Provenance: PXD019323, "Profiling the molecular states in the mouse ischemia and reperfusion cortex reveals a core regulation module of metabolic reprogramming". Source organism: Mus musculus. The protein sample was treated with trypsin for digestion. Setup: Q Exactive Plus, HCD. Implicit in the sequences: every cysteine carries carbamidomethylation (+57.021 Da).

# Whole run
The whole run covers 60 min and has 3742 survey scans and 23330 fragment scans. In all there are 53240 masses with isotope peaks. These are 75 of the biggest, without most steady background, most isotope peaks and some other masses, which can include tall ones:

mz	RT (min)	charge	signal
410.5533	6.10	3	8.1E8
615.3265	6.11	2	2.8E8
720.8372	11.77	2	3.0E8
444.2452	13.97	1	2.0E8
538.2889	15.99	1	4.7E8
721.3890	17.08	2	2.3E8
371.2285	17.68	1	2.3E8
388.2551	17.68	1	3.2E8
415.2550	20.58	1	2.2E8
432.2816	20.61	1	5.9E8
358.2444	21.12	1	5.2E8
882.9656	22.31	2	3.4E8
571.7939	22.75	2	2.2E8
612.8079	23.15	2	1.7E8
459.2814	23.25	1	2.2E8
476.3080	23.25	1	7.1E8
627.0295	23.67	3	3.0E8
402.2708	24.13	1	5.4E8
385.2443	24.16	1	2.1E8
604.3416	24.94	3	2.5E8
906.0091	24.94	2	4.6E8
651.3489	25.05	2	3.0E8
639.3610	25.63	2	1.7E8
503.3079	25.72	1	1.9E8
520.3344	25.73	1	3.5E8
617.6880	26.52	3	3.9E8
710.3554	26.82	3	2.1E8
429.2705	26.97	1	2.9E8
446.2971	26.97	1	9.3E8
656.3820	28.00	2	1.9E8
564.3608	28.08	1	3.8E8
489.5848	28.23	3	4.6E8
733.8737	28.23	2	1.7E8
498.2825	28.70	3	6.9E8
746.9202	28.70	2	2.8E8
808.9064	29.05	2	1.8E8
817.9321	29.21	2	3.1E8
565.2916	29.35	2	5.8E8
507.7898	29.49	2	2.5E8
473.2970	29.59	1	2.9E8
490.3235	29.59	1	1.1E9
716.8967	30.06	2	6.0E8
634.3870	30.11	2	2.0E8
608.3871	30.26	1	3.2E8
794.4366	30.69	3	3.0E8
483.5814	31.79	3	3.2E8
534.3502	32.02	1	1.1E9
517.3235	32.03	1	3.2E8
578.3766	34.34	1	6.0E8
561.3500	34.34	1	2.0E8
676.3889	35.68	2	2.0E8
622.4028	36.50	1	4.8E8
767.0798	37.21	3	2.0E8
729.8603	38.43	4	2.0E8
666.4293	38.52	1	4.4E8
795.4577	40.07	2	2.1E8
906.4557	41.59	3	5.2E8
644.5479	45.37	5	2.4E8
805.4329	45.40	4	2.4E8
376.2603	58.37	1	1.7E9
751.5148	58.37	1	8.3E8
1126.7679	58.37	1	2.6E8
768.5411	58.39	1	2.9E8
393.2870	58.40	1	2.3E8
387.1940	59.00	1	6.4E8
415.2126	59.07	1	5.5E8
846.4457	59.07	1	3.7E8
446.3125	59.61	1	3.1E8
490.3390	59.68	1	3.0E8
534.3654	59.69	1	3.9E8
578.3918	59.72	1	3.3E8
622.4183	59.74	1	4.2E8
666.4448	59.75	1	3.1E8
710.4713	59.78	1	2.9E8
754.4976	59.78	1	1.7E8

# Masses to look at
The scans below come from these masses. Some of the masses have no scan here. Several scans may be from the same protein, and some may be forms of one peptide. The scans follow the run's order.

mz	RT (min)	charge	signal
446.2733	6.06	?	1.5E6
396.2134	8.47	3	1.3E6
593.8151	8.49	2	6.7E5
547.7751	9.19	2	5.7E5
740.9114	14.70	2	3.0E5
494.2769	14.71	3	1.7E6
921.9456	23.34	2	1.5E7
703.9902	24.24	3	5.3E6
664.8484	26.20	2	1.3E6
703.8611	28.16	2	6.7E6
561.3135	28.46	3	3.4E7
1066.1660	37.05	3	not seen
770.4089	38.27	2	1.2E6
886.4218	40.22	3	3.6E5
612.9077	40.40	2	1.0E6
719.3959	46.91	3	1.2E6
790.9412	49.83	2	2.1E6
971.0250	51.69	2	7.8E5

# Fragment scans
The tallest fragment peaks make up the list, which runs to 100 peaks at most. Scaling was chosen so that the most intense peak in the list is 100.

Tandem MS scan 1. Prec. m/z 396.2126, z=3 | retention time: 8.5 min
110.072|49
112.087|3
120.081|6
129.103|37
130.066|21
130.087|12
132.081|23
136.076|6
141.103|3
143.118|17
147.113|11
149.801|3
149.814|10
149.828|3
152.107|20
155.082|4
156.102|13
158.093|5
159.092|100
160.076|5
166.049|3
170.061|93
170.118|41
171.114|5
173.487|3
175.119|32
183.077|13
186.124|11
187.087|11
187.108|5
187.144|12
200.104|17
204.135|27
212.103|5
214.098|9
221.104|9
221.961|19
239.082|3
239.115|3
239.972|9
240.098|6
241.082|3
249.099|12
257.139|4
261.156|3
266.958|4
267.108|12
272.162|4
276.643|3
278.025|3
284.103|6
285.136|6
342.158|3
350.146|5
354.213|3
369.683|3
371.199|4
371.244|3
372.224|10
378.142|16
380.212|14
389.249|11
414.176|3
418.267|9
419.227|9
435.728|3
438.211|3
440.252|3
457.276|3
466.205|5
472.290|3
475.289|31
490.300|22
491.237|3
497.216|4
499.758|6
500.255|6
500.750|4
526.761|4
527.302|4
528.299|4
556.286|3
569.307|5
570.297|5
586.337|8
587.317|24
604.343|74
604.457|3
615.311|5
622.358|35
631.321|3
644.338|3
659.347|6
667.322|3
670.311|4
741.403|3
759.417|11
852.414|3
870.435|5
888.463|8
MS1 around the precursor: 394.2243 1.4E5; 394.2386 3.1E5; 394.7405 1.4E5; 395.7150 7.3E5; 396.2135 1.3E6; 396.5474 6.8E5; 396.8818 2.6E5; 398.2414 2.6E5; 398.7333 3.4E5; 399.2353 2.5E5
Fragment ions: 147.113: y(1); 204.135: y(2); 418.267: y(3); 475.289: y(4); 622.358: y(5); 759.417: y(6); 380.212: y(6)++; 888.463: y(7); 171.114: b(2); 129.103: y(1)-H2O; 130.087: y(1)-NH3; 186.124: y(2)-H2O; 187.108: y(2)-NH3; 457.276: y(4)-H2O; 435.728: y(7)-H2O++; 499.758: y(8)-H2O++; 500.255: y(8)-NH3++; 143.118: a(2); 342.158: internal HFG; 414.176: internal EHF; 419.227: internal FGK[+86.0368]; 466.205: internal AQEH; 556.286: internal HFGK[+86.0368]; 110.072: immonium H; 120.081: immonium F
Sequence: VAQEHFGK[+86.0368]GK
Estimated probability: 90%
Lower-ranked matches: none close
Source protein: Serotransferrin (Tf, Q921I1)

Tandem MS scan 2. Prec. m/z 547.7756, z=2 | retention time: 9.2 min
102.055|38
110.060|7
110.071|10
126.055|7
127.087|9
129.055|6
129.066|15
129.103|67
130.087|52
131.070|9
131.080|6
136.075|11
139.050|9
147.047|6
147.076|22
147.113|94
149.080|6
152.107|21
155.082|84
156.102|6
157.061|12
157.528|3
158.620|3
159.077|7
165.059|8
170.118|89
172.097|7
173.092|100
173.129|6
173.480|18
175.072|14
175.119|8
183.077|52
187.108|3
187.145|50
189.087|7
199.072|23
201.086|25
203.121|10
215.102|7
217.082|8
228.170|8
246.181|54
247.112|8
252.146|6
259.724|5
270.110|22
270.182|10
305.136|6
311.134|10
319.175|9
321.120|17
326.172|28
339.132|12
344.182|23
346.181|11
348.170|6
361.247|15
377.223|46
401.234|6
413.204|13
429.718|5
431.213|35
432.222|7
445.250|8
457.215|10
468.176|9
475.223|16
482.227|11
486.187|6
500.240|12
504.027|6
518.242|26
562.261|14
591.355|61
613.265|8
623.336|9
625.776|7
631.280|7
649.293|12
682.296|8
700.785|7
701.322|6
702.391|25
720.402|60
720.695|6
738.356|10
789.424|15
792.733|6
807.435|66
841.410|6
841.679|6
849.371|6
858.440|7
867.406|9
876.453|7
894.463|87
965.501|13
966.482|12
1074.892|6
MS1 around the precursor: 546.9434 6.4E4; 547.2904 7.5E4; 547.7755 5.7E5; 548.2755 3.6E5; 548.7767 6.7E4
Fragment ions: 147.113: y(1); 246.181: y(2); 377.223: y(3); 591.355: y(4); 720.402: y(5); 807.435: y(6); 894.463: y(7); 965.501: y(8); 201.086: b(2); 849.371: b(7); 129.103: y(1)-H2O; 130.087: y(1)-NH3; 228.170: y(2)-H2O; 702.391: y(5)-H2O; 789.424: y(6)-H2O; 876.453: y(7)-H2O; 183.077: b(2)-H2O; 270.110: b(3)-H2O; 486.187: b(5)-H2O; 102.055: a(1); 173.092: a(2); 147.076: internal SS-CO; 157.061: internal SS-H2O; 159.077: internal AS; 175.072: internal SS; 189.087: internal SE-CO; 199.072: internal SE-H2O; 217.082: internal SE; 326.172: internal EK[+86.0368]-H2O; 344.182: internal EK[+86.0368]; 346.181: internal K[+86.0368]M; 413.204: internal SEK[+86.0368]-H2O; 431.213: internal SEK[+86.0368]; 445.250: internal K[+86.0368]MV; 457.215: internal EK[+86.0368]M-H2O; 475.223: internal EK[+86.0368]M
Sequence: EASSEK[+86.0368]MVK
Estimated probability: 90%
Lower-ranked matches: none close
Source protein: Sickle tail protein (Skt, A2AQ25)

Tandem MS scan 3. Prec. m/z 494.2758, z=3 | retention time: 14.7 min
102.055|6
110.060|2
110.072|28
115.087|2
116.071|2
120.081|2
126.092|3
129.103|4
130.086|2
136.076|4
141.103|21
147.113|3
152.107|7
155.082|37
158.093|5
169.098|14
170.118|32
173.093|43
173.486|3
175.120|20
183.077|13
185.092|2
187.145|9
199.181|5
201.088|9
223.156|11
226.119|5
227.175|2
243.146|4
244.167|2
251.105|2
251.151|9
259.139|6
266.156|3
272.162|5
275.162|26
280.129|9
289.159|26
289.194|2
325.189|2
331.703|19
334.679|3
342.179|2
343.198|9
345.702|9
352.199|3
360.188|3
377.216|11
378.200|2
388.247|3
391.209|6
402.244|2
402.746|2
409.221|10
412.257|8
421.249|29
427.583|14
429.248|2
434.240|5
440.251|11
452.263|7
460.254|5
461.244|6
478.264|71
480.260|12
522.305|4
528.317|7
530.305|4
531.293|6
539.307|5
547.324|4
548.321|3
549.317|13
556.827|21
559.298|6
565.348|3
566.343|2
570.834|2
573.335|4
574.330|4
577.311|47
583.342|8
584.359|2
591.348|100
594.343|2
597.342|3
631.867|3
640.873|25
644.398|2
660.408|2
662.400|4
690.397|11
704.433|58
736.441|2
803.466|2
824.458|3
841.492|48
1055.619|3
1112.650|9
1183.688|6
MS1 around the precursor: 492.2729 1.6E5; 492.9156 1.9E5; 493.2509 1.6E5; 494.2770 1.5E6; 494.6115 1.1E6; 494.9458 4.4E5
Fragment ions: 175.120: y(1); 377.216: y(3); 478.264: y(4); 591.348: y(5); 704.433: y(6); 841.492: y(7); 421.249: y(7)++; 1055.619: y(8); 528.317: y(8)++; 1112.650: y(9); 556.827: y(9)++; 1183.688: y(10); 640.873: y(11)++; 427.583: y(11)+++; 201.088: b(2); 158.093: y(1)-NH3; 259.139: y(2)-NH3; 360.188: y(3)-NH3; 460.254: y(4)-H2O; 573.335: y(5)-H2O; 824.458: y(7)-NH3; 583.342: y(10)-H2O++; 631.867: y(11)-H2O++; 183.077: b(2)-H2O; 280.129: b(3)-H2O; 102.055: a(1); 173.093: a(2); 141.103: internal AP-CO; 169.098: internal AP; 199.181: internal II-CO; 223.156: internal HI-CO; 226.119: internal PAG; 227.175: internal II; 244.167: internal GK[+86.0368]-CO; 251.151: internal HI; 272.162: internal GK[+86.0368]; 343.198: internal AGK[+86.0368]; 352.199: internal K[+86.0368]H; 409.221: internal GK[+86.0368]H; 440.251: internal PAGK[+86.0368]; 480.260: internal AGK[+86.0368]H; 522.305: internal GK[+86.0368]HI; 577.311: internal PAGK[+86.0368]H; 690.397: internal PAGK[+86.0368]HI; 110.072: immonium H
Sequence: EAPAGK[+86.0368]HIITTTR
Estimated probability: 90%
Lower-ranked matches: none close
Source protein: 3'(2'),5'-bisphosphate nucleotidase 1 (Bpnt1, Q9Z0S1)

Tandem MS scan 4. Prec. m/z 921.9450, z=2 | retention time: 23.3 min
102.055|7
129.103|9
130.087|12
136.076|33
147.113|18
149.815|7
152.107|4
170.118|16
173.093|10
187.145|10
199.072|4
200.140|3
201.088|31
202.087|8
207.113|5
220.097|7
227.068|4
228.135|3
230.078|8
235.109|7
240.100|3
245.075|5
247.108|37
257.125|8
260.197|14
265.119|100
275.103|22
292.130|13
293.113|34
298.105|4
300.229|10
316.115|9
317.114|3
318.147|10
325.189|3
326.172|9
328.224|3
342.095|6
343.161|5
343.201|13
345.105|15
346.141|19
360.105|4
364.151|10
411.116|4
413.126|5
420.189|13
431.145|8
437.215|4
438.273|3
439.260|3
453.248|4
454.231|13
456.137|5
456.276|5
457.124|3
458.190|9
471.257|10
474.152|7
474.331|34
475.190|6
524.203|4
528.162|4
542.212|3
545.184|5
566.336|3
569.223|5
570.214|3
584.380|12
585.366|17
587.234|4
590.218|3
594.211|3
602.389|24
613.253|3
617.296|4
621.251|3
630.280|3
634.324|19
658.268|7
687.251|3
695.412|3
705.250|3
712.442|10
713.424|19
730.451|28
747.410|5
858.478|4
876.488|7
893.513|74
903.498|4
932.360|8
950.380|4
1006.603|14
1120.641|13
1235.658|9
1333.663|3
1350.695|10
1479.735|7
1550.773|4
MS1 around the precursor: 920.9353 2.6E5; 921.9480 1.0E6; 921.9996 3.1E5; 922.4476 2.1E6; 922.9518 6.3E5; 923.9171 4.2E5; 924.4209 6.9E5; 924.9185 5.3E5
Fragment ions: 147.113: y(1); 260.197: y(2); 474.331: y(3); 602.389: y(4); 730.451: y(5); 893.513: y(6); 1006.603: y(7); 1120.641: y(8); 1235.658: y(9); 1350.695: y(10); 1479.735: y(11); 1550.773: y(12); 293.113: b(2); 364.151: b(3); 950.380: b(8); 129.103: y(1)-H2O; 130.087: y(1)-NH3; 584.380: y(4)-H2O; 585.366: y(4)-NH3; 713.424: y(5)-NH3; 876.488: y(6)-NH3; 1333.663: y(10)-NH3; 275.103: b(2)-H2O; 346.141: b(3)-H2O; 475.190: b(4)-H2O; 590.218: b(5)-H2O; 932.360: b(8)-H2O; 102.055: a(1); 265.119: a(2); 173.093: internal AE-CO; 200.140: internal NI-CO; 201.088: internal AE; 207.113: internal YA-CO; 228.135: internal NI; 230.078: internal DN; 235.109: internal YA; 257.125: internal QQ; 292.130: internal YQ; 298.105: internal AED-H2O; 300.229: internal K[+86.0368]I-CO; 316.115: internal AED; 328.224: internal K[+86.0368]I; 342.095: internal EDD-H2O; 343.161: internal DNI; 343.201: internal QK[+86.0368]; 345.105: internal DDN; 360.105: internal EDD; 420.189: internal YQQ; 431.145: internal AEDD; 458.190: internal DDNI; 471.257: internal QQK[+86.0368]; 474.152: internal EDDN; 634.324: internal YQQK[+86.0368]; 136.076: immonium Y
Sequence: EYAEDDNIYQQK[+86.0368]IK
Estimated probability: 90%
Lower-ranked matches: none close
Source protein: Ubiquitin thioesterase OTUB1 (Otub1, Q7TQI3)

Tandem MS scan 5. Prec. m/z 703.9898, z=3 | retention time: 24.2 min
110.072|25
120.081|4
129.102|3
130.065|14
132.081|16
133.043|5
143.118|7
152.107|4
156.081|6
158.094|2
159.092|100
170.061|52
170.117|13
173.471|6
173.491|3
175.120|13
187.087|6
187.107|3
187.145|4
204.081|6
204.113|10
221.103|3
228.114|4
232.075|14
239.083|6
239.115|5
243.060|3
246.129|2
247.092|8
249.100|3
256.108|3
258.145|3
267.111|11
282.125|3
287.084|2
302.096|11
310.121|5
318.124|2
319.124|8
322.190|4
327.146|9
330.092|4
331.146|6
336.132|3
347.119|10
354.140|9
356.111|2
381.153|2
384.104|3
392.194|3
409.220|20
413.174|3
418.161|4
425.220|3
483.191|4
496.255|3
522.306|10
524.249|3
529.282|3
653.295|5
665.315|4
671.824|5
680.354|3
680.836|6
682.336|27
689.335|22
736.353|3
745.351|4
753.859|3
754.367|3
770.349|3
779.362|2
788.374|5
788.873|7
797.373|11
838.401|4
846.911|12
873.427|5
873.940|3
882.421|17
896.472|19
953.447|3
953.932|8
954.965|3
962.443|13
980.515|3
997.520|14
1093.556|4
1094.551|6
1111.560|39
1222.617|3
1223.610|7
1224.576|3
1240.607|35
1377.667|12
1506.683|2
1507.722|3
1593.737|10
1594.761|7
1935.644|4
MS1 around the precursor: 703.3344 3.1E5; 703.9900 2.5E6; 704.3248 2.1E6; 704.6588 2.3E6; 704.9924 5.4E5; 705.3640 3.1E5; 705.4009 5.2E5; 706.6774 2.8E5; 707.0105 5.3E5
Fragment ions: 175.120: y(1); 322.190: y(2); 409.220: y(3); 522.306: y(4); 682.336: y(5); 896.472: y(6); 997.520: y(7); 1111.560: y(8); 1240.607: y(9); 1377.667: y(10); 689.335: y(10)++; 753.859: y(11)++; 1593.737: y(12); 797.373: y(12)++; 846.911: y(13)++; 882.421: y(14)++; 962.443: y(15)++; 347.119: b(2); 418.161: b(3); 158.094: y(1)-NH3; 392.194: y(3)-NH3; 665.315: y(5)-NH3; 1093.556: y(8)-H2O; 745.351: y(11)-NH3++; 788.374: y(12)-H2O++; 838.401: y(13)-NH3++; 873.427: y(14)-H2O++; 953.447: y(15)-H2O++; 953.932: y(15)-NH3++; 319.124: a(2); 187.107: internal VS; 204.081: internal CA-CO; 232.075: internal CA; 239.115: internal EH-CO; 249.100: internal EH-H2O; 258.145: internal AVS; 267.111: internal EH; 331.146: internal CAV; 336.132: internal SEH-H2O; 354.140: internal SEH; 381.153: internal HEN; 110.072: immonium H; 120.081: immonium F; 133.043: immonium C(cam); 159.092: immonium W; 754.367: y(11)++ isotope; 788.873: y(12)-H2O++ isotope
Sequence: WCAVSEHENTK[+86.0368]CISFR
Estimated probability: 90%
Lower-ranked matches: none close
Source protein: Serotransferrin (Tf, Q921I1)

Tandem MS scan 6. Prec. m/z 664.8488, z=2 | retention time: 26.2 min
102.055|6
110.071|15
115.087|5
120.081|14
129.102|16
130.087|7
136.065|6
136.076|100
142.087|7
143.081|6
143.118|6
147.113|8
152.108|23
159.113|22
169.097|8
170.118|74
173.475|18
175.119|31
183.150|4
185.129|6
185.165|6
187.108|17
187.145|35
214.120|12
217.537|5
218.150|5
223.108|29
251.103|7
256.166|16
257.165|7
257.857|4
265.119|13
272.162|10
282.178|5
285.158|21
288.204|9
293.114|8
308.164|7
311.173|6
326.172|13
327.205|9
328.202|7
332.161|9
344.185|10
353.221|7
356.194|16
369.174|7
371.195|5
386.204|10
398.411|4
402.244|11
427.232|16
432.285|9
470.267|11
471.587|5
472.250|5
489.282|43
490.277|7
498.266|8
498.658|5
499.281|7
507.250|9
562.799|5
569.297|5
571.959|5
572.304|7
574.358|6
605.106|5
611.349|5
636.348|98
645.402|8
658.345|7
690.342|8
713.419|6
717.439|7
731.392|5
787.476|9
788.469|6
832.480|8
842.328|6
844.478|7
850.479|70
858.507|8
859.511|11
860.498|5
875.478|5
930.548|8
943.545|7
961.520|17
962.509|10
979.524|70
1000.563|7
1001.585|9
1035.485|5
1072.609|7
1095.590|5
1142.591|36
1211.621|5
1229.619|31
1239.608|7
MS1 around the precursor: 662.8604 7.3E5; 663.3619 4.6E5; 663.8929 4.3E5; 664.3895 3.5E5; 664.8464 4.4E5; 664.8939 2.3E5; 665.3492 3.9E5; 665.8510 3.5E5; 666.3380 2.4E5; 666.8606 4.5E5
Fragment ions: 175.119: y(1); 288.204: y(2); 402.244: y(3); 489.282: y(4); 636.348: y(5); 850.479: y(6); 979.524: y(7); 1142.591: y(8); 1229.619: y(9); 187.108: b(2); 472.250: y(4)-NH3; 961.520: y(7)-H2O; 169.097: b(2)-H2O; 332.161: b(3)-H2O; 159.113: a(2); 223.108: internal SY-CO; 251.103: internal SY; 265.119: internal YE-CO; 293.114: internal YE; 326.172: internal EK[+86.0368]-H2O; 344.185: internal EK[+86.0368]; 507.250: internal YEK[+86.0368]; 102.055: immonium E; 120.081: immonium F; 136.076: immonium Y
Sequence: VSYEK[+86.0368]FSNLR
Estimated probability: 90%
Lower-ranked matches: none close
Source protein: TBC1 domain family member 9B (Tbc1d9b, Q5SVR0)

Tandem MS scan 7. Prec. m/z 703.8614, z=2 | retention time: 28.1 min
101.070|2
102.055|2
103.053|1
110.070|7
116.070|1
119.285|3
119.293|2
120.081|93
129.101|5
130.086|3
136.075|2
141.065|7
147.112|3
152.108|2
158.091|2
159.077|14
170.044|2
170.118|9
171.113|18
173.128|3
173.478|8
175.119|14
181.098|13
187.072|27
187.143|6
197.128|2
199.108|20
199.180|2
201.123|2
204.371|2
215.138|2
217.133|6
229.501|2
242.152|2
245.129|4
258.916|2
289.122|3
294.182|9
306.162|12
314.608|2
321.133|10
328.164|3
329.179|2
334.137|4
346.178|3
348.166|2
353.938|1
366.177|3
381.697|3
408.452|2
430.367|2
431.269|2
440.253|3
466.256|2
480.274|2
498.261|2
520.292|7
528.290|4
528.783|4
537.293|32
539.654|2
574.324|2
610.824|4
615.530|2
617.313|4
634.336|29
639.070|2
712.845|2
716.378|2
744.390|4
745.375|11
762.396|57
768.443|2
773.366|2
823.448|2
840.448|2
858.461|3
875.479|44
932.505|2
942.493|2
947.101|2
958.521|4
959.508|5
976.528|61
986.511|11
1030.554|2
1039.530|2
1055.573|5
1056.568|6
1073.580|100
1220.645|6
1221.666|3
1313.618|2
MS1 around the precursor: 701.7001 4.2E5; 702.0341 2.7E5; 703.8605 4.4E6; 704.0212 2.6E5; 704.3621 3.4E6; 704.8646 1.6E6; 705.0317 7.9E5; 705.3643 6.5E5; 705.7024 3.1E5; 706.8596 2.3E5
Fragment ions: 175.119: y(1); 306.162: y(2); 520.292: y(3); 634.336: y(4); 762.396: y(5); 381.697: y(5)++; 875.479: y(6); 976.528: y(7); 1073.580: y(8); 537.293: y(8)++; 1220.645: y(9); 610.824: y(9)++; 187.072: b(2); 334.137: b(3); 158.091: y(1)-NH3; 617.313: y(4)-NH3; 745.375: y(5)-NH3; 958.521: y(7)-H2O; 959.508: y(7)-NH3; 1055.573: y(8)-H2O; 528.290: y(8)-H2O++; 528.783: y(8)-NH3++; 159.077: a(2); 171.113: internal PT-CO; 181.098: internal PT-H2O; 187.143: internal TL-CO; 197.128: internal TL-H2O; 199.108: internal PT; 215.138: internal TL; 217.133: internal FP-CO; 242.152: internal LQ; 245.129: internal FP; 346.178: internal K[+86.0368]M; 440.253: internal PTLQ; 101.070: immonium Q; 102.055: immonium E; 120.081: immonium F
Sequence: GEFPTLQNK[+86.0368]MR
Estimated probability: 90%
Lower-ranked matches: none close
Source protein: Sickle tail protein (Skt, A2AQ25)

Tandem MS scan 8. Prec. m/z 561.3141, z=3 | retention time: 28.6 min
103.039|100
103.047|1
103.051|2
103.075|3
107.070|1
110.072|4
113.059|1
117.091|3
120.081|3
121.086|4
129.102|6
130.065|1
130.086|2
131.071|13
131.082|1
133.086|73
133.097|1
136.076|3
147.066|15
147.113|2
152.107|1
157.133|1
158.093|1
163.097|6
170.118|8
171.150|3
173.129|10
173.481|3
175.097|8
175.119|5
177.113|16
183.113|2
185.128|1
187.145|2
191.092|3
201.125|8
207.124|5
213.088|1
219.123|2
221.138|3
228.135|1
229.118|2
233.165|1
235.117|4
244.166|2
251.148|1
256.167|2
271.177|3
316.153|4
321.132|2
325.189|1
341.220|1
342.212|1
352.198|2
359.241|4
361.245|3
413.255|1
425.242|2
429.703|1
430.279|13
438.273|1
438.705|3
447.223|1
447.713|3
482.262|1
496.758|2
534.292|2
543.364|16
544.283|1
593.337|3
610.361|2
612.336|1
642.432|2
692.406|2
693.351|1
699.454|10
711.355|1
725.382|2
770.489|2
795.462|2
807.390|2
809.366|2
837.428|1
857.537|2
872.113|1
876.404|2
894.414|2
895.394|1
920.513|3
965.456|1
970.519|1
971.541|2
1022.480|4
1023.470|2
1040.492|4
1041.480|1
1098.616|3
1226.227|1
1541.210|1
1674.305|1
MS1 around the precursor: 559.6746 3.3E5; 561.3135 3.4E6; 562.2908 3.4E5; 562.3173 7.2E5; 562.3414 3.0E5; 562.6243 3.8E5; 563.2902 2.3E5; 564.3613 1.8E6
Fragment ions: 175.119: y(1); 359.241: y(3); 430.279: y(4); 543.364: y(5); 642.432: y(6); 699.454: y(7); 770.489: y(8); 229.118: b(2); 711.355: b(5); 1040.492: b(9); 158.093: y(1)-NH3; 271.177: y(2)-NH3; 342.212: y(3)-NH3; 413.255: y(4)-NH3; 425.242: b(3)-H2O; 693.351: b(5)-H2O; 807.390: b(6)-H2O; 894.414: b(7)-H2O; 895.394: b(7)-NH3; 447.713: b(7)-H2O++; 965.456: b(8)-H2O; 1022.480: b(9)-H2O; 1023.470: b(9)-NH3; 201.125: a(2); 228.135: internal AGV; 256.167: internal LAA; 341.220: internal AGVL; 110.072: immonium H
Sequence: EVK[+86.0368]HMNSAGVLAALR
Estimated probability: 90%
Lower-ranked matches: none close
Source protein: 3'(2'),5'-bisphosphate nucleotidase 1 (Bpnt1, Q9Z0S1)

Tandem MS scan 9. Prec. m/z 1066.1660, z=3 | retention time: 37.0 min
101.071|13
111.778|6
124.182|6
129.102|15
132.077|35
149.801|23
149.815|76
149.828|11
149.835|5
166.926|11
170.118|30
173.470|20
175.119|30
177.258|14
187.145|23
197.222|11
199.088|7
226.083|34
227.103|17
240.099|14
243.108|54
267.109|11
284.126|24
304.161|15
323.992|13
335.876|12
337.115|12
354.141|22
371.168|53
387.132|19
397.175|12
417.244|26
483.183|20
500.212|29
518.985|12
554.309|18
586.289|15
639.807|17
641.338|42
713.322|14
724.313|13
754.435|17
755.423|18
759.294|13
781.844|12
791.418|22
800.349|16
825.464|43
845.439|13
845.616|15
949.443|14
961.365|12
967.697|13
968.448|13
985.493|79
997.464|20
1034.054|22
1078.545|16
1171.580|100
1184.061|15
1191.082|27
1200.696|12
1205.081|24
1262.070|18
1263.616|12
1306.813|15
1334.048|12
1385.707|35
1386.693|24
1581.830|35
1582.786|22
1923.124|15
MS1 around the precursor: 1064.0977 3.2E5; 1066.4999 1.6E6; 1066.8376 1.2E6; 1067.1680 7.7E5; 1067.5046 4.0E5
Fragment ions: 175.119: y(1); 304.161: y(2); 417.244: y(3); 554.309: y(4); 641.338: y(5); 754.435: y(6); 825.464: y(7); 985.493: y(8); 1171.580: y(9); 586.289: y(9)++; 1385.707: y(10); 1581.830: y(12); 791.418: y(12)++; 1191.082: y(20)++; 243.108: b(2); 371.168: b(3); 500.212: b(4); 226.083: b(2)-NH3; 354.141: b(3)-NH3; 483.183: b(4)-NH3; 227.103: internal PE; 284.126: internal PEG; 387.132: internal CPE; 101.071: immonium Q
Sequence: NQQEGVCPEGSIDNSPVK[+86.0368]WCALSHLER
Estimated probability: 90%
Lower-ranked matches: none close
Source protein: Serotransferrin (Tf, Q921I1)

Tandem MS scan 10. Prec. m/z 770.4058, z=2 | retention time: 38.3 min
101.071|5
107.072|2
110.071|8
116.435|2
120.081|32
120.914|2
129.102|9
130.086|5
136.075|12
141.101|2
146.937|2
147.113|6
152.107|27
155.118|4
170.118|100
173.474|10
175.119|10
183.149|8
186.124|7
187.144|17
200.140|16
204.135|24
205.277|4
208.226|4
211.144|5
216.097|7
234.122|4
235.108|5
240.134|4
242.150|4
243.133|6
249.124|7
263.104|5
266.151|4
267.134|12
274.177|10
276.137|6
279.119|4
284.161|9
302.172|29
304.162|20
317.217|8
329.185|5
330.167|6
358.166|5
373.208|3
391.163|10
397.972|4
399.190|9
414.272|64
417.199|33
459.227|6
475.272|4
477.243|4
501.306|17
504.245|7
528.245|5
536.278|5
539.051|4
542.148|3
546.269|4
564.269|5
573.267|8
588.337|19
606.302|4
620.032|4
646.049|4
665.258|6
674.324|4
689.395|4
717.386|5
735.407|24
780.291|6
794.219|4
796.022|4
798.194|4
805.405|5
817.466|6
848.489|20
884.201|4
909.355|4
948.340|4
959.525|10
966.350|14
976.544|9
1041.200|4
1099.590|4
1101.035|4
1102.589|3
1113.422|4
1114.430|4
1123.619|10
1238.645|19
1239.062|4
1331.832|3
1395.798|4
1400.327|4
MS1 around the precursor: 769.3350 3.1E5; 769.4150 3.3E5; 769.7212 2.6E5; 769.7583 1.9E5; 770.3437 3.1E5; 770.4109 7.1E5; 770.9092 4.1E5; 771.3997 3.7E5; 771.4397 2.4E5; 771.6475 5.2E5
Fragment ions: 147.113: y(1); 204.135: y(2); 317.217: y(3); 414.272: y(4); 501.306: y(5); 588.337: y(6); 735.407: y(7); 848.489: y(8); 976.544: y(9); 1123.619: y(10); 1238.645: y(11); 302.172: b(2); 417.199: b(3); 564.269: b(4); 805.405: b(6); 129.102: y(1)-H2O; 130.086: y(1)-NH3; 186.124: y(2)-H2O; 959.525: y(9)-NH3; 284.161: b(2)-H2O; 399.190: b(3)-H2O; 274.177: a(2); 183.149: internal PL-CO; 211.144: internal PL; 235.108: internal FS; 242.150: internal QL; 263.104: internal DF; 276.137: internal FQ; 330.167: internal K[+86.0368]D; 391.163: internal DFQ; 504.245: internal DFQL; 101.071: immonium Q; 120.081: immonium F
Sequence: SK[+86.0368]DFQLFSSPLGK
Estimated probability: 90%
Lower-ranked matches: none close
Source protein: Serotransferrin (Tf, Q921I1)

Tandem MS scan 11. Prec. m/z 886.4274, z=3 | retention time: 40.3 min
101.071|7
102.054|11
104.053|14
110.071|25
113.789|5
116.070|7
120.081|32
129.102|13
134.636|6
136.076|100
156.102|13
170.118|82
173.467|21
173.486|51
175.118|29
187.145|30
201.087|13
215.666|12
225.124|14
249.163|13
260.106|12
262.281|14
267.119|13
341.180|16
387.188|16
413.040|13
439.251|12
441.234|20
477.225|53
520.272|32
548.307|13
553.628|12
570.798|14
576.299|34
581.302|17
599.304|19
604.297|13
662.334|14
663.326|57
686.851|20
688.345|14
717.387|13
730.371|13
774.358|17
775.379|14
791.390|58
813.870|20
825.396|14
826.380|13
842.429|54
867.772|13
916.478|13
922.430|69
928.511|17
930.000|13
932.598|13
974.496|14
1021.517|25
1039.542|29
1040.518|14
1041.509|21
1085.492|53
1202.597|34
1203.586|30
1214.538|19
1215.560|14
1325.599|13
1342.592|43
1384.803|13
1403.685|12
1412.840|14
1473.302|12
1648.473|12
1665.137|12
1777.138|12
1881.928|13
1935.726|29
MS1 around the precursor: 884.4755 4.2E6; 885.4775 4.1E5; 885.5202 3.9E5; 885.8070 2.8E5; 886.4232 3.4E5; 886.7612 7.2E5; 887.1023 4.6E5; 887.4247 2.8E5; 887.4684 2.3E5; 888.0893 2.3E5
Fragment ions: 175.118: y(1); 477.225: y(4); 576.299: y(5); 663.326: y(6); 791.390: y(7); 922.430: y(8); 1085.492: y(9); 1214.538: y(10); 1342.592: y(12); 599.304: b(6); 825.396: b(8); 1039.542: b(9); 520.272: b(9)++; 1202.597: b(10); 686.851: b(12)++; 1041.509: b(18)++; 774.358: y(7)-NH3; 387.188: y(7)-H2O++; 1215.560: y(21)-NH3++; 581.302: b(6)-H2O; 1021.517: b(9)-H2O; 201.087: internal AE; 260.106: internal MQ; 441.234: internal PEK[+86.0368]; 548.307: internal K[+86.0368]YLG; 604.297: internal PEK[+86.0368]Y; 717.387: internal PEK[+86.0368]YL; 101.071: immonium Q; 102.054: immonium E; 104.053: immonium M; 136.076: immonium Y
Sequence: LPEGTTPEK[+86.0368]YLGAEYMQSVGNMR
Estimated probability: 90%
Lower-ranked matches: none close
Source protein: Serotransferrin (Tf, Q921I1)

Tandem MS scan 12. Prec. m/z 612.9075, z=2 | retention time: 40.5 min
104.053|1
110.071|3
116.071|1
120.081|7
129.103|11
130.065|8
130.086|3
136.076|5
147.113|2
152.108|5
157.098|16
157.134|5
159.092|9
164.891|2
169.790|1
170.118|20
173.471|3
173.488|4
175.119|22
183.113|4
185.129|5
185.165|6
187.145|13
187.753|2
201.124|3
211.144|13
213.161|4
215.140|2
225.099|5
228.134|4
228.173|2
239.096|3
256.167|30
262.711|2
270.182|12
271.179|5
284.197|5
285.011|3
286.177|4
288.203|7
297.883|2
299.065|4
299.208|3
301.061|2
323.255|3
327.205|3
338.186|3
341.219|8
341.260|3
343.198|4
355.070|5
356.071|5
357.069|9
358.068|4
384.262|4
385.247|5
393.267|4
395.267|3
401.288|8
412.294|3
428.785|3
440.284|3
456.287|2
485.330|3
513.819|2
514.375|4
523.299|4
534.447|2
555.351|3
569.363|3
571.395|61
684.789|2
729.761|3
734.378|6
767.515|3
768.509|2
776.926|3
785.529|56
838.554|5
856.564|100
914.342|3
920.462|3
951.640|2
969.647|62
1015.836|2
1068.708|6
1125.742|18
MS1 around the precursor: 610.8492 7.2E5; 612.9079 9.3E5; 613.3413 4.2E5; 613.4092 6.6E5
Fragment ions: 175.119: y(1); 288.203: y(2); 401.288: y(3); 514.375: y(4); 571.395: y(5); 785.529: y(6); 393.267: y(6)++; 856.564: y(7); 428.785: y(7)++; 969.647: y(8); 485.330: y(8)++; 1068.708: y(9); 1125.742: y(10); 157.098: b(2); 256.167: b(3); 440.284: b(5); 271.179: y(2)-NH3; 384.262: y(3)-NH3; 768.509: y(6)-NH3; 129.103: a(2); 228.173: a(3); 412.294: a(5); 157.134: internal LA-CO; 185.129: internal LA; 185.165: internal VL-CO; 213.161: internal VL; 270.182: internal GVL; 284.197: internal VLA; 286.177: internal AK[+86.0368]; 341.219: internal GVLA; 343.198: internal AK[+86.0368]G; 385.247: internal K[+86.0368]GL
Sequence: VGVLAK[+86.0368]GLLLR
Estimated probability: 90%
Lower-ranked matches: none close
Source protein: Zinc finger RNA-binding protein (Zfr, O88532)

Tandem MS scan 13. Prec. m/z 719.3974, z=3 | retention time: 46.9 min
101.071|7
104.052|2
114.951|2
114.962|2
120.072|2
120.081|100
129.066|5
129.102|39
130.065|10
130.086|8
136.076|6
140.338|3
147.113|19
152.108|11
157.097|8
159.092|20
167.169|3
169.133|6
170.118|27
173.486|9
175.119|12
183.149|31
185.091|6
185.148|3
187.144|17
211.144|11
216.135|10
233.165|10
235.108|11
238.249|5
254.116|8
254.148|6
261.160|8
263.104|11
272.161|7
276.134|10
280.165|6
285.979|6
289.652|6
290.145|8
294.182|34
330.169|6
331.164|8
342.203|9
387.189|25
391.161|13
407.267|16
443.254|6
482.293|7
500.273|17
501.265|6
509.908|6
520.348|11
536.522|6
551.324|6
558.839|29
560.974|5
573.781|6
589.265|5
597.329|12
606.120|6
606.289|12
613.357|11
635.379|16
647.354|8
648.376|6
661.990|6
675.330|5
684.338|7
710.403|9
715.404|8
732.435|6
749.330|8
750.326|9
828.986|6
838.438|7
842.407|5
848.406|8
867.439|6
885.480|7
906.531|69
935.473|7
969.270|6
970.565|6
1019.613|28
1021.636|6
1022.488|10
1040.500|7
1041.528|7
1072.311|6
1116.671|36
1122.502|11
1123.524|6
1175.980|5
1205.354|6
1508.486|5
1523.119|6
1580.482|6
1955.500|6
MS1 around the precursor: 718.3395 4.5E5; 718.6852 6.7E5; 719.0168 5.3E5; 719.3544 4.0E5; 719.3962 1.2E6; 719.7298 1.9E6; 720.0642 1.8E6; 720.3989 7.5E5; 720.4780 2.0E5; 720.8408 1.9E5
Fragment ions: 147.113: y(1); 294.182: y(2); 407.267: y(3); 520.348: y(4); 635.379: y(5); 906.531: y(7); 1019.613: y(8); 1116.671: y(9); 558.839: y(9)++; 216.135: b(2); 331.164: b(3); 606.289: b(5); 1040.500: b(9); 129.102: y(1)-H2O; 130.086: y(1)-NH3; 710.403: y(12)-H2O++; 589.265: b(5)-NH3; 935.473: b(8)-H2O; 1022.488: b(9)-H2O; 342.203: internal DLL; 387.189: internal GK[+86.0368]D; 391.161: internal DFQ; 443.254: internal K[+86.0368]DL; 500.273: internal LGK[+86.0368]D; 597.329: internal PLGK[+86.0368]D; 101.071: immonium Q; 120.081: immonium F
Sequence: SKDFQLFSSPLGK[+86.0368]DLLFK
Estimated probability: 90%
Lower-ranked matches: none close
Source protein: Serotransferrin (Tf, Q921I1)

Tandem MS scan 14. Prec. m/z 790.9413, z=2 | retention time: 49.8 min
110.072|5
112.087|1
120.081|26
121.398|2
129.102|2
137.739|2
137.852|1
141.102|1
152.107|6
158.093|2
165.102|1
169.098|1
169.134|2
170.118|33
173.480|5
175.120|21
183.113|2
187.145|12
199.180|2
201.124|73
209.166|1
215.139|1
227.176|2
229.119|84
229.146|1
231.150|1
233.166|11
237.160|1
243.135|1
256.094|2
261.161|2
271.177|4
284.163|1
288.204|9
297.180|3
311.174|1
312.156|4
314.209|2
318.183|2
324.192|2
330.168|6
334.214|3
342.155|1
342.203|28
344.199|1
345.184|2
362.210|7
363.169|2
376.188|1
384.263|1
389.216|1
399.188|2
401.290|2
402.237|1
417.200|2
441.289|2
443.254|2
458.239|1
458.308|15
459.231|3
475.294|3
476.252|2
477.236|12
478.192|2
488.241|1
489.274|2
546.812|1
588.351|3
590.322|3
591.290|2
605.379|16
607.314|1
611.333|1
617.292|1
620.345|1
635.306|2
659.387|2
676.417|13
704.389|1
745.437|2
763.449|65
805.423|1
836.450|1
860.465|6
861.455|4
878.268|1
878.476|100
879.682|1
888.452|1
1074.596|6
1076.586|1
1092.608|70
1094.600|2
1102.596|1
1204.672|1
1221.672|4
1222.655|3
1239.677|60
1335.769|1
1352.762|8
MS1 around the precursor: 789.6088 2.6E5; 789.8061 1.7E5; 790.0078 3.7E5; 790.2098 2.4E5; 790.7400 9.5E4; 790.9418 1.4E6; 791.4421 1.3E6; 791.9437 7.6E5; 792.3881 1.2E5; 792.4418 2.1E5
Fragment ions: 175.120: y(1); 288.204: y(2); 401.290: y(3); 458.308: y(4); 605.379: y(5); 676.417: y(6); 763.449: y(7); 878.476: y(8); 1092.608: y(9); 546.812: y(9)++; 1239.677: y(10); 620.345: y(10)++; 1352.762: y(11); 229.119: b(2); 342.203: b(3); 489.274: b(4); 158.093: y(1)-NH3; 271.177: y(2)-NH3; 384.263: y(3)-NH3; 441.289: y(4)-NH3; 588.351: y(5)-NH3; 659.387: y(6)-NH3; 745.437: y(7)-H2O; 860.465: y(8)-H2O; 861.455: y(8)-NH3; 1074.596: y(9)-H2O; 1221.672: y(10)-H2O; 1222.655: y(10)-NH3; 611.333: y(10)-H2O++; 324.192: b(3)-H2O; 201.124: a(2); 314.209: a(3); 199.180: internal LL-CO; 227.176: internal LL; 233.166: internal LF-CO; 261.161: internal LF; 318.183: internal FGL; 330.168: internal K[+86.0368]D; 334.214: internal FK[+86.0368]-CO; 362.210: internal FK[+86.0368]; 363.169: internal SAFG; 399.188: internal K[+86.0368]DS-H2O; 417.200: internal K[+86.0368]DS; 475.294: internal LFK[+86.0368]; 477.236: internal FK[+86.0368]D; 488.241: internal K[+86.0368]DSA; 590.322: internal LFK[+86.0368]D; 112.087: immonium R-NH3; 120.081: immonium F
Sequence: DLLFK[+86.0368]DSAFGLLR
Estimated probability: 90%
Lower-ranked matches: none close
Source protein: Serotransferrin (Tf, Q921I1)

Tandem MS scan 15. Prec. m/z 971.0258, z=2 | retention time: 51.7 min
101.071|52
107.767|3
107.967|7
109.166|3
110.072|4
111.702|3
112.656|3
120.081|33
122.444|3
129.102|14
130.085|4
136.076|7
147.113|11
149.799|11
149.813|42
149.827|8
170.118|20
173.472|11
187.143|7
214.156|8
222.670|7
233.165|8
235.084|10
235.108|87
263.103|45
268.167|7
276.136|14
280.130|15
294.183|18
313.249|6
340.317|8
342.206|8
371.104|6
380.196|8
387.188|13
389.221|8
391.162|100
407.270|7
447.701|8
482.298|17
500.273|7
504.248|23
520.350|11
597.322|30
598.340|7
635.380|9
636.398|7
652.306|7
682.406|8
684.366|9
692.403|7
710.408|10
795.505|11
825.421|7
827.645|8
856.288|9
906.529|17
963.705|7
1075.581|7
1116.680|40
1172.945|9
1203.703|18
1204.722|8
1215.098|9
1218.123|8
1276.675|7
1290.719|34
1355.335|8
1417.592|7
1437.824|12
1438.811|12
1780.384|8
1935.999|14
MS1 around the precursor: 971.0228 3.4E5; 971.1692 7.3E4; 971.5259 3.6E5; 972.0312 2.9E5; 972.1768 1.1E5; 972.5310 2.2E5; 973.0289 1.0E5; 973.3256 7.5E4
Compared with scan 13, this peptide measures about 215.13 Da lighter. Shared peaks include scan 13's y(1), y(2), y(3), y(4), y(5), y(7) and y(9). Moved by the same mass: that scan's b(5) to 391.162 (b(3) here).
Fragment ions: 147.113: y(1); 294.183: y(2); 407.270: y(3); 520.350: y(4); 635.380: y(5); 906.529: y(7); 1116.680: y(9); 1203.703: y(10); 1290.719: y(11); 1437.824: y(12); 263.103: b(2); 391.162: b(3); 504.248: b(4); 129.102: y(1)-H2O; 130.085: y(1)-NH3; 710.408: y(12)-H2O++; 235.108: a(2); 268.167: internal PLG; 276.136: internal FQ; 342.206: internal DLL; 387.188: internal GK[+86.0368]D; 389.221: internal FQL; 482.298: internal PLGK[+86.0368]; 500.273: internal LGK[+86.0368]D; 101.071: immonium Q; 120.081: immonium F
Sequence: DFQLFSSPLGK[+86.0368]DLLFK
Estimated probability: 90%
Lower-ranked matches: none close
Source protein: Serotransferrin (Tf, Q921I1)

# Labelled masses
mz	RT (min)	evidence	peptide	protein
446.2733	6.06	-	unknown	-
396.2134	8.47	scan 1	VAQEHFGK[+86.0368]GK	Tf
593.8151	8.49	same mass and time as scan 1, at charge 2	VAQEHFGK[+86.0368]GK	Tf
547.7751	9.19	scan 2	EASSEK[+86.0368]MVK	Skt
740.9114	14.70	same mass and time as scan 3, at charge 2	EAPAGK[+86.0368]HIITTTR	Bpnt1
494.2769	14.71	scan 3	EAPAGK[+86.0368]HIITTTR	Bpnt1
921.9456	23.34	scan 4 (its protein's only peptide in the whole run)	EYAEDDNIYQQK[+86.0368]IK	Otub1 (rests on one peptide)
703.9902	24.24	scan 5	WCAVSEHENTK[+86.0368]CISFR	Tf
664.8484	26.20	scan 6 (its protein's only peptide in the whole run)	VSYEK[+86.0368]FSNLR	Tbc1d9b (rests on one peptide)
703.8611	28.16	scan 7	GEFPTLQNK[+86.0368]MR	Skt
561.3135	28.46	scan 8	EVK[+86.0368]HMNSAGVLAALR	Bpnt1
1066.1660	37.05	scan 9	NQQEGVCPEGSIDNSPVK[+86.0368]WCALSHLER	Tf
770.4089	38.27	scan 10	SK[+86.0368]DFQLFSSPLGK	Tf
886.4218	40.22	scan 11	LPEGTTPEK[+86.0368]YLGAEYMQSVGNMR	Tf
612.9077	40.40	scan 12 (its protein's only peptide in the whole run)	VGVLAK[+86.0368]GLLLR	Zfr (rests on one peptide)
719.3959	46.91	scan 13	SKDFQLFSSPLGK[+86.0368]DLLFK	Tf
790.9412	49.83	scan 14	DLLFK[+86.0368]DSAFGLLR	Tf
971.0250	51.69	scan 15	DFQLFSSPLGK[+86.0368]DLLFK	Tf

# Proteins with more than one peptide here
- Scans 1, 5, 9, 10, 11, 13, 14 and 15: 8 peptides of Serotransferrin (Tf, Q921I1). These scans cover residues 27-42, 288-323, 344-370 and 659-681 of its 697 residues.
- Scans 2 and 7: 2 peptides of Sickle tail protein (Skt, A2AQ25). These scans cover residues 592-600 and 770-780 of its 1946 residues.
- Scans 3 and 8: 2 peptides of 3'(2'),5'-bisphosphate nucleotidase 1 (Bpnt1, Q9Z0S1). These scans cover residues 184-196 and 275-289 of its 308 residues.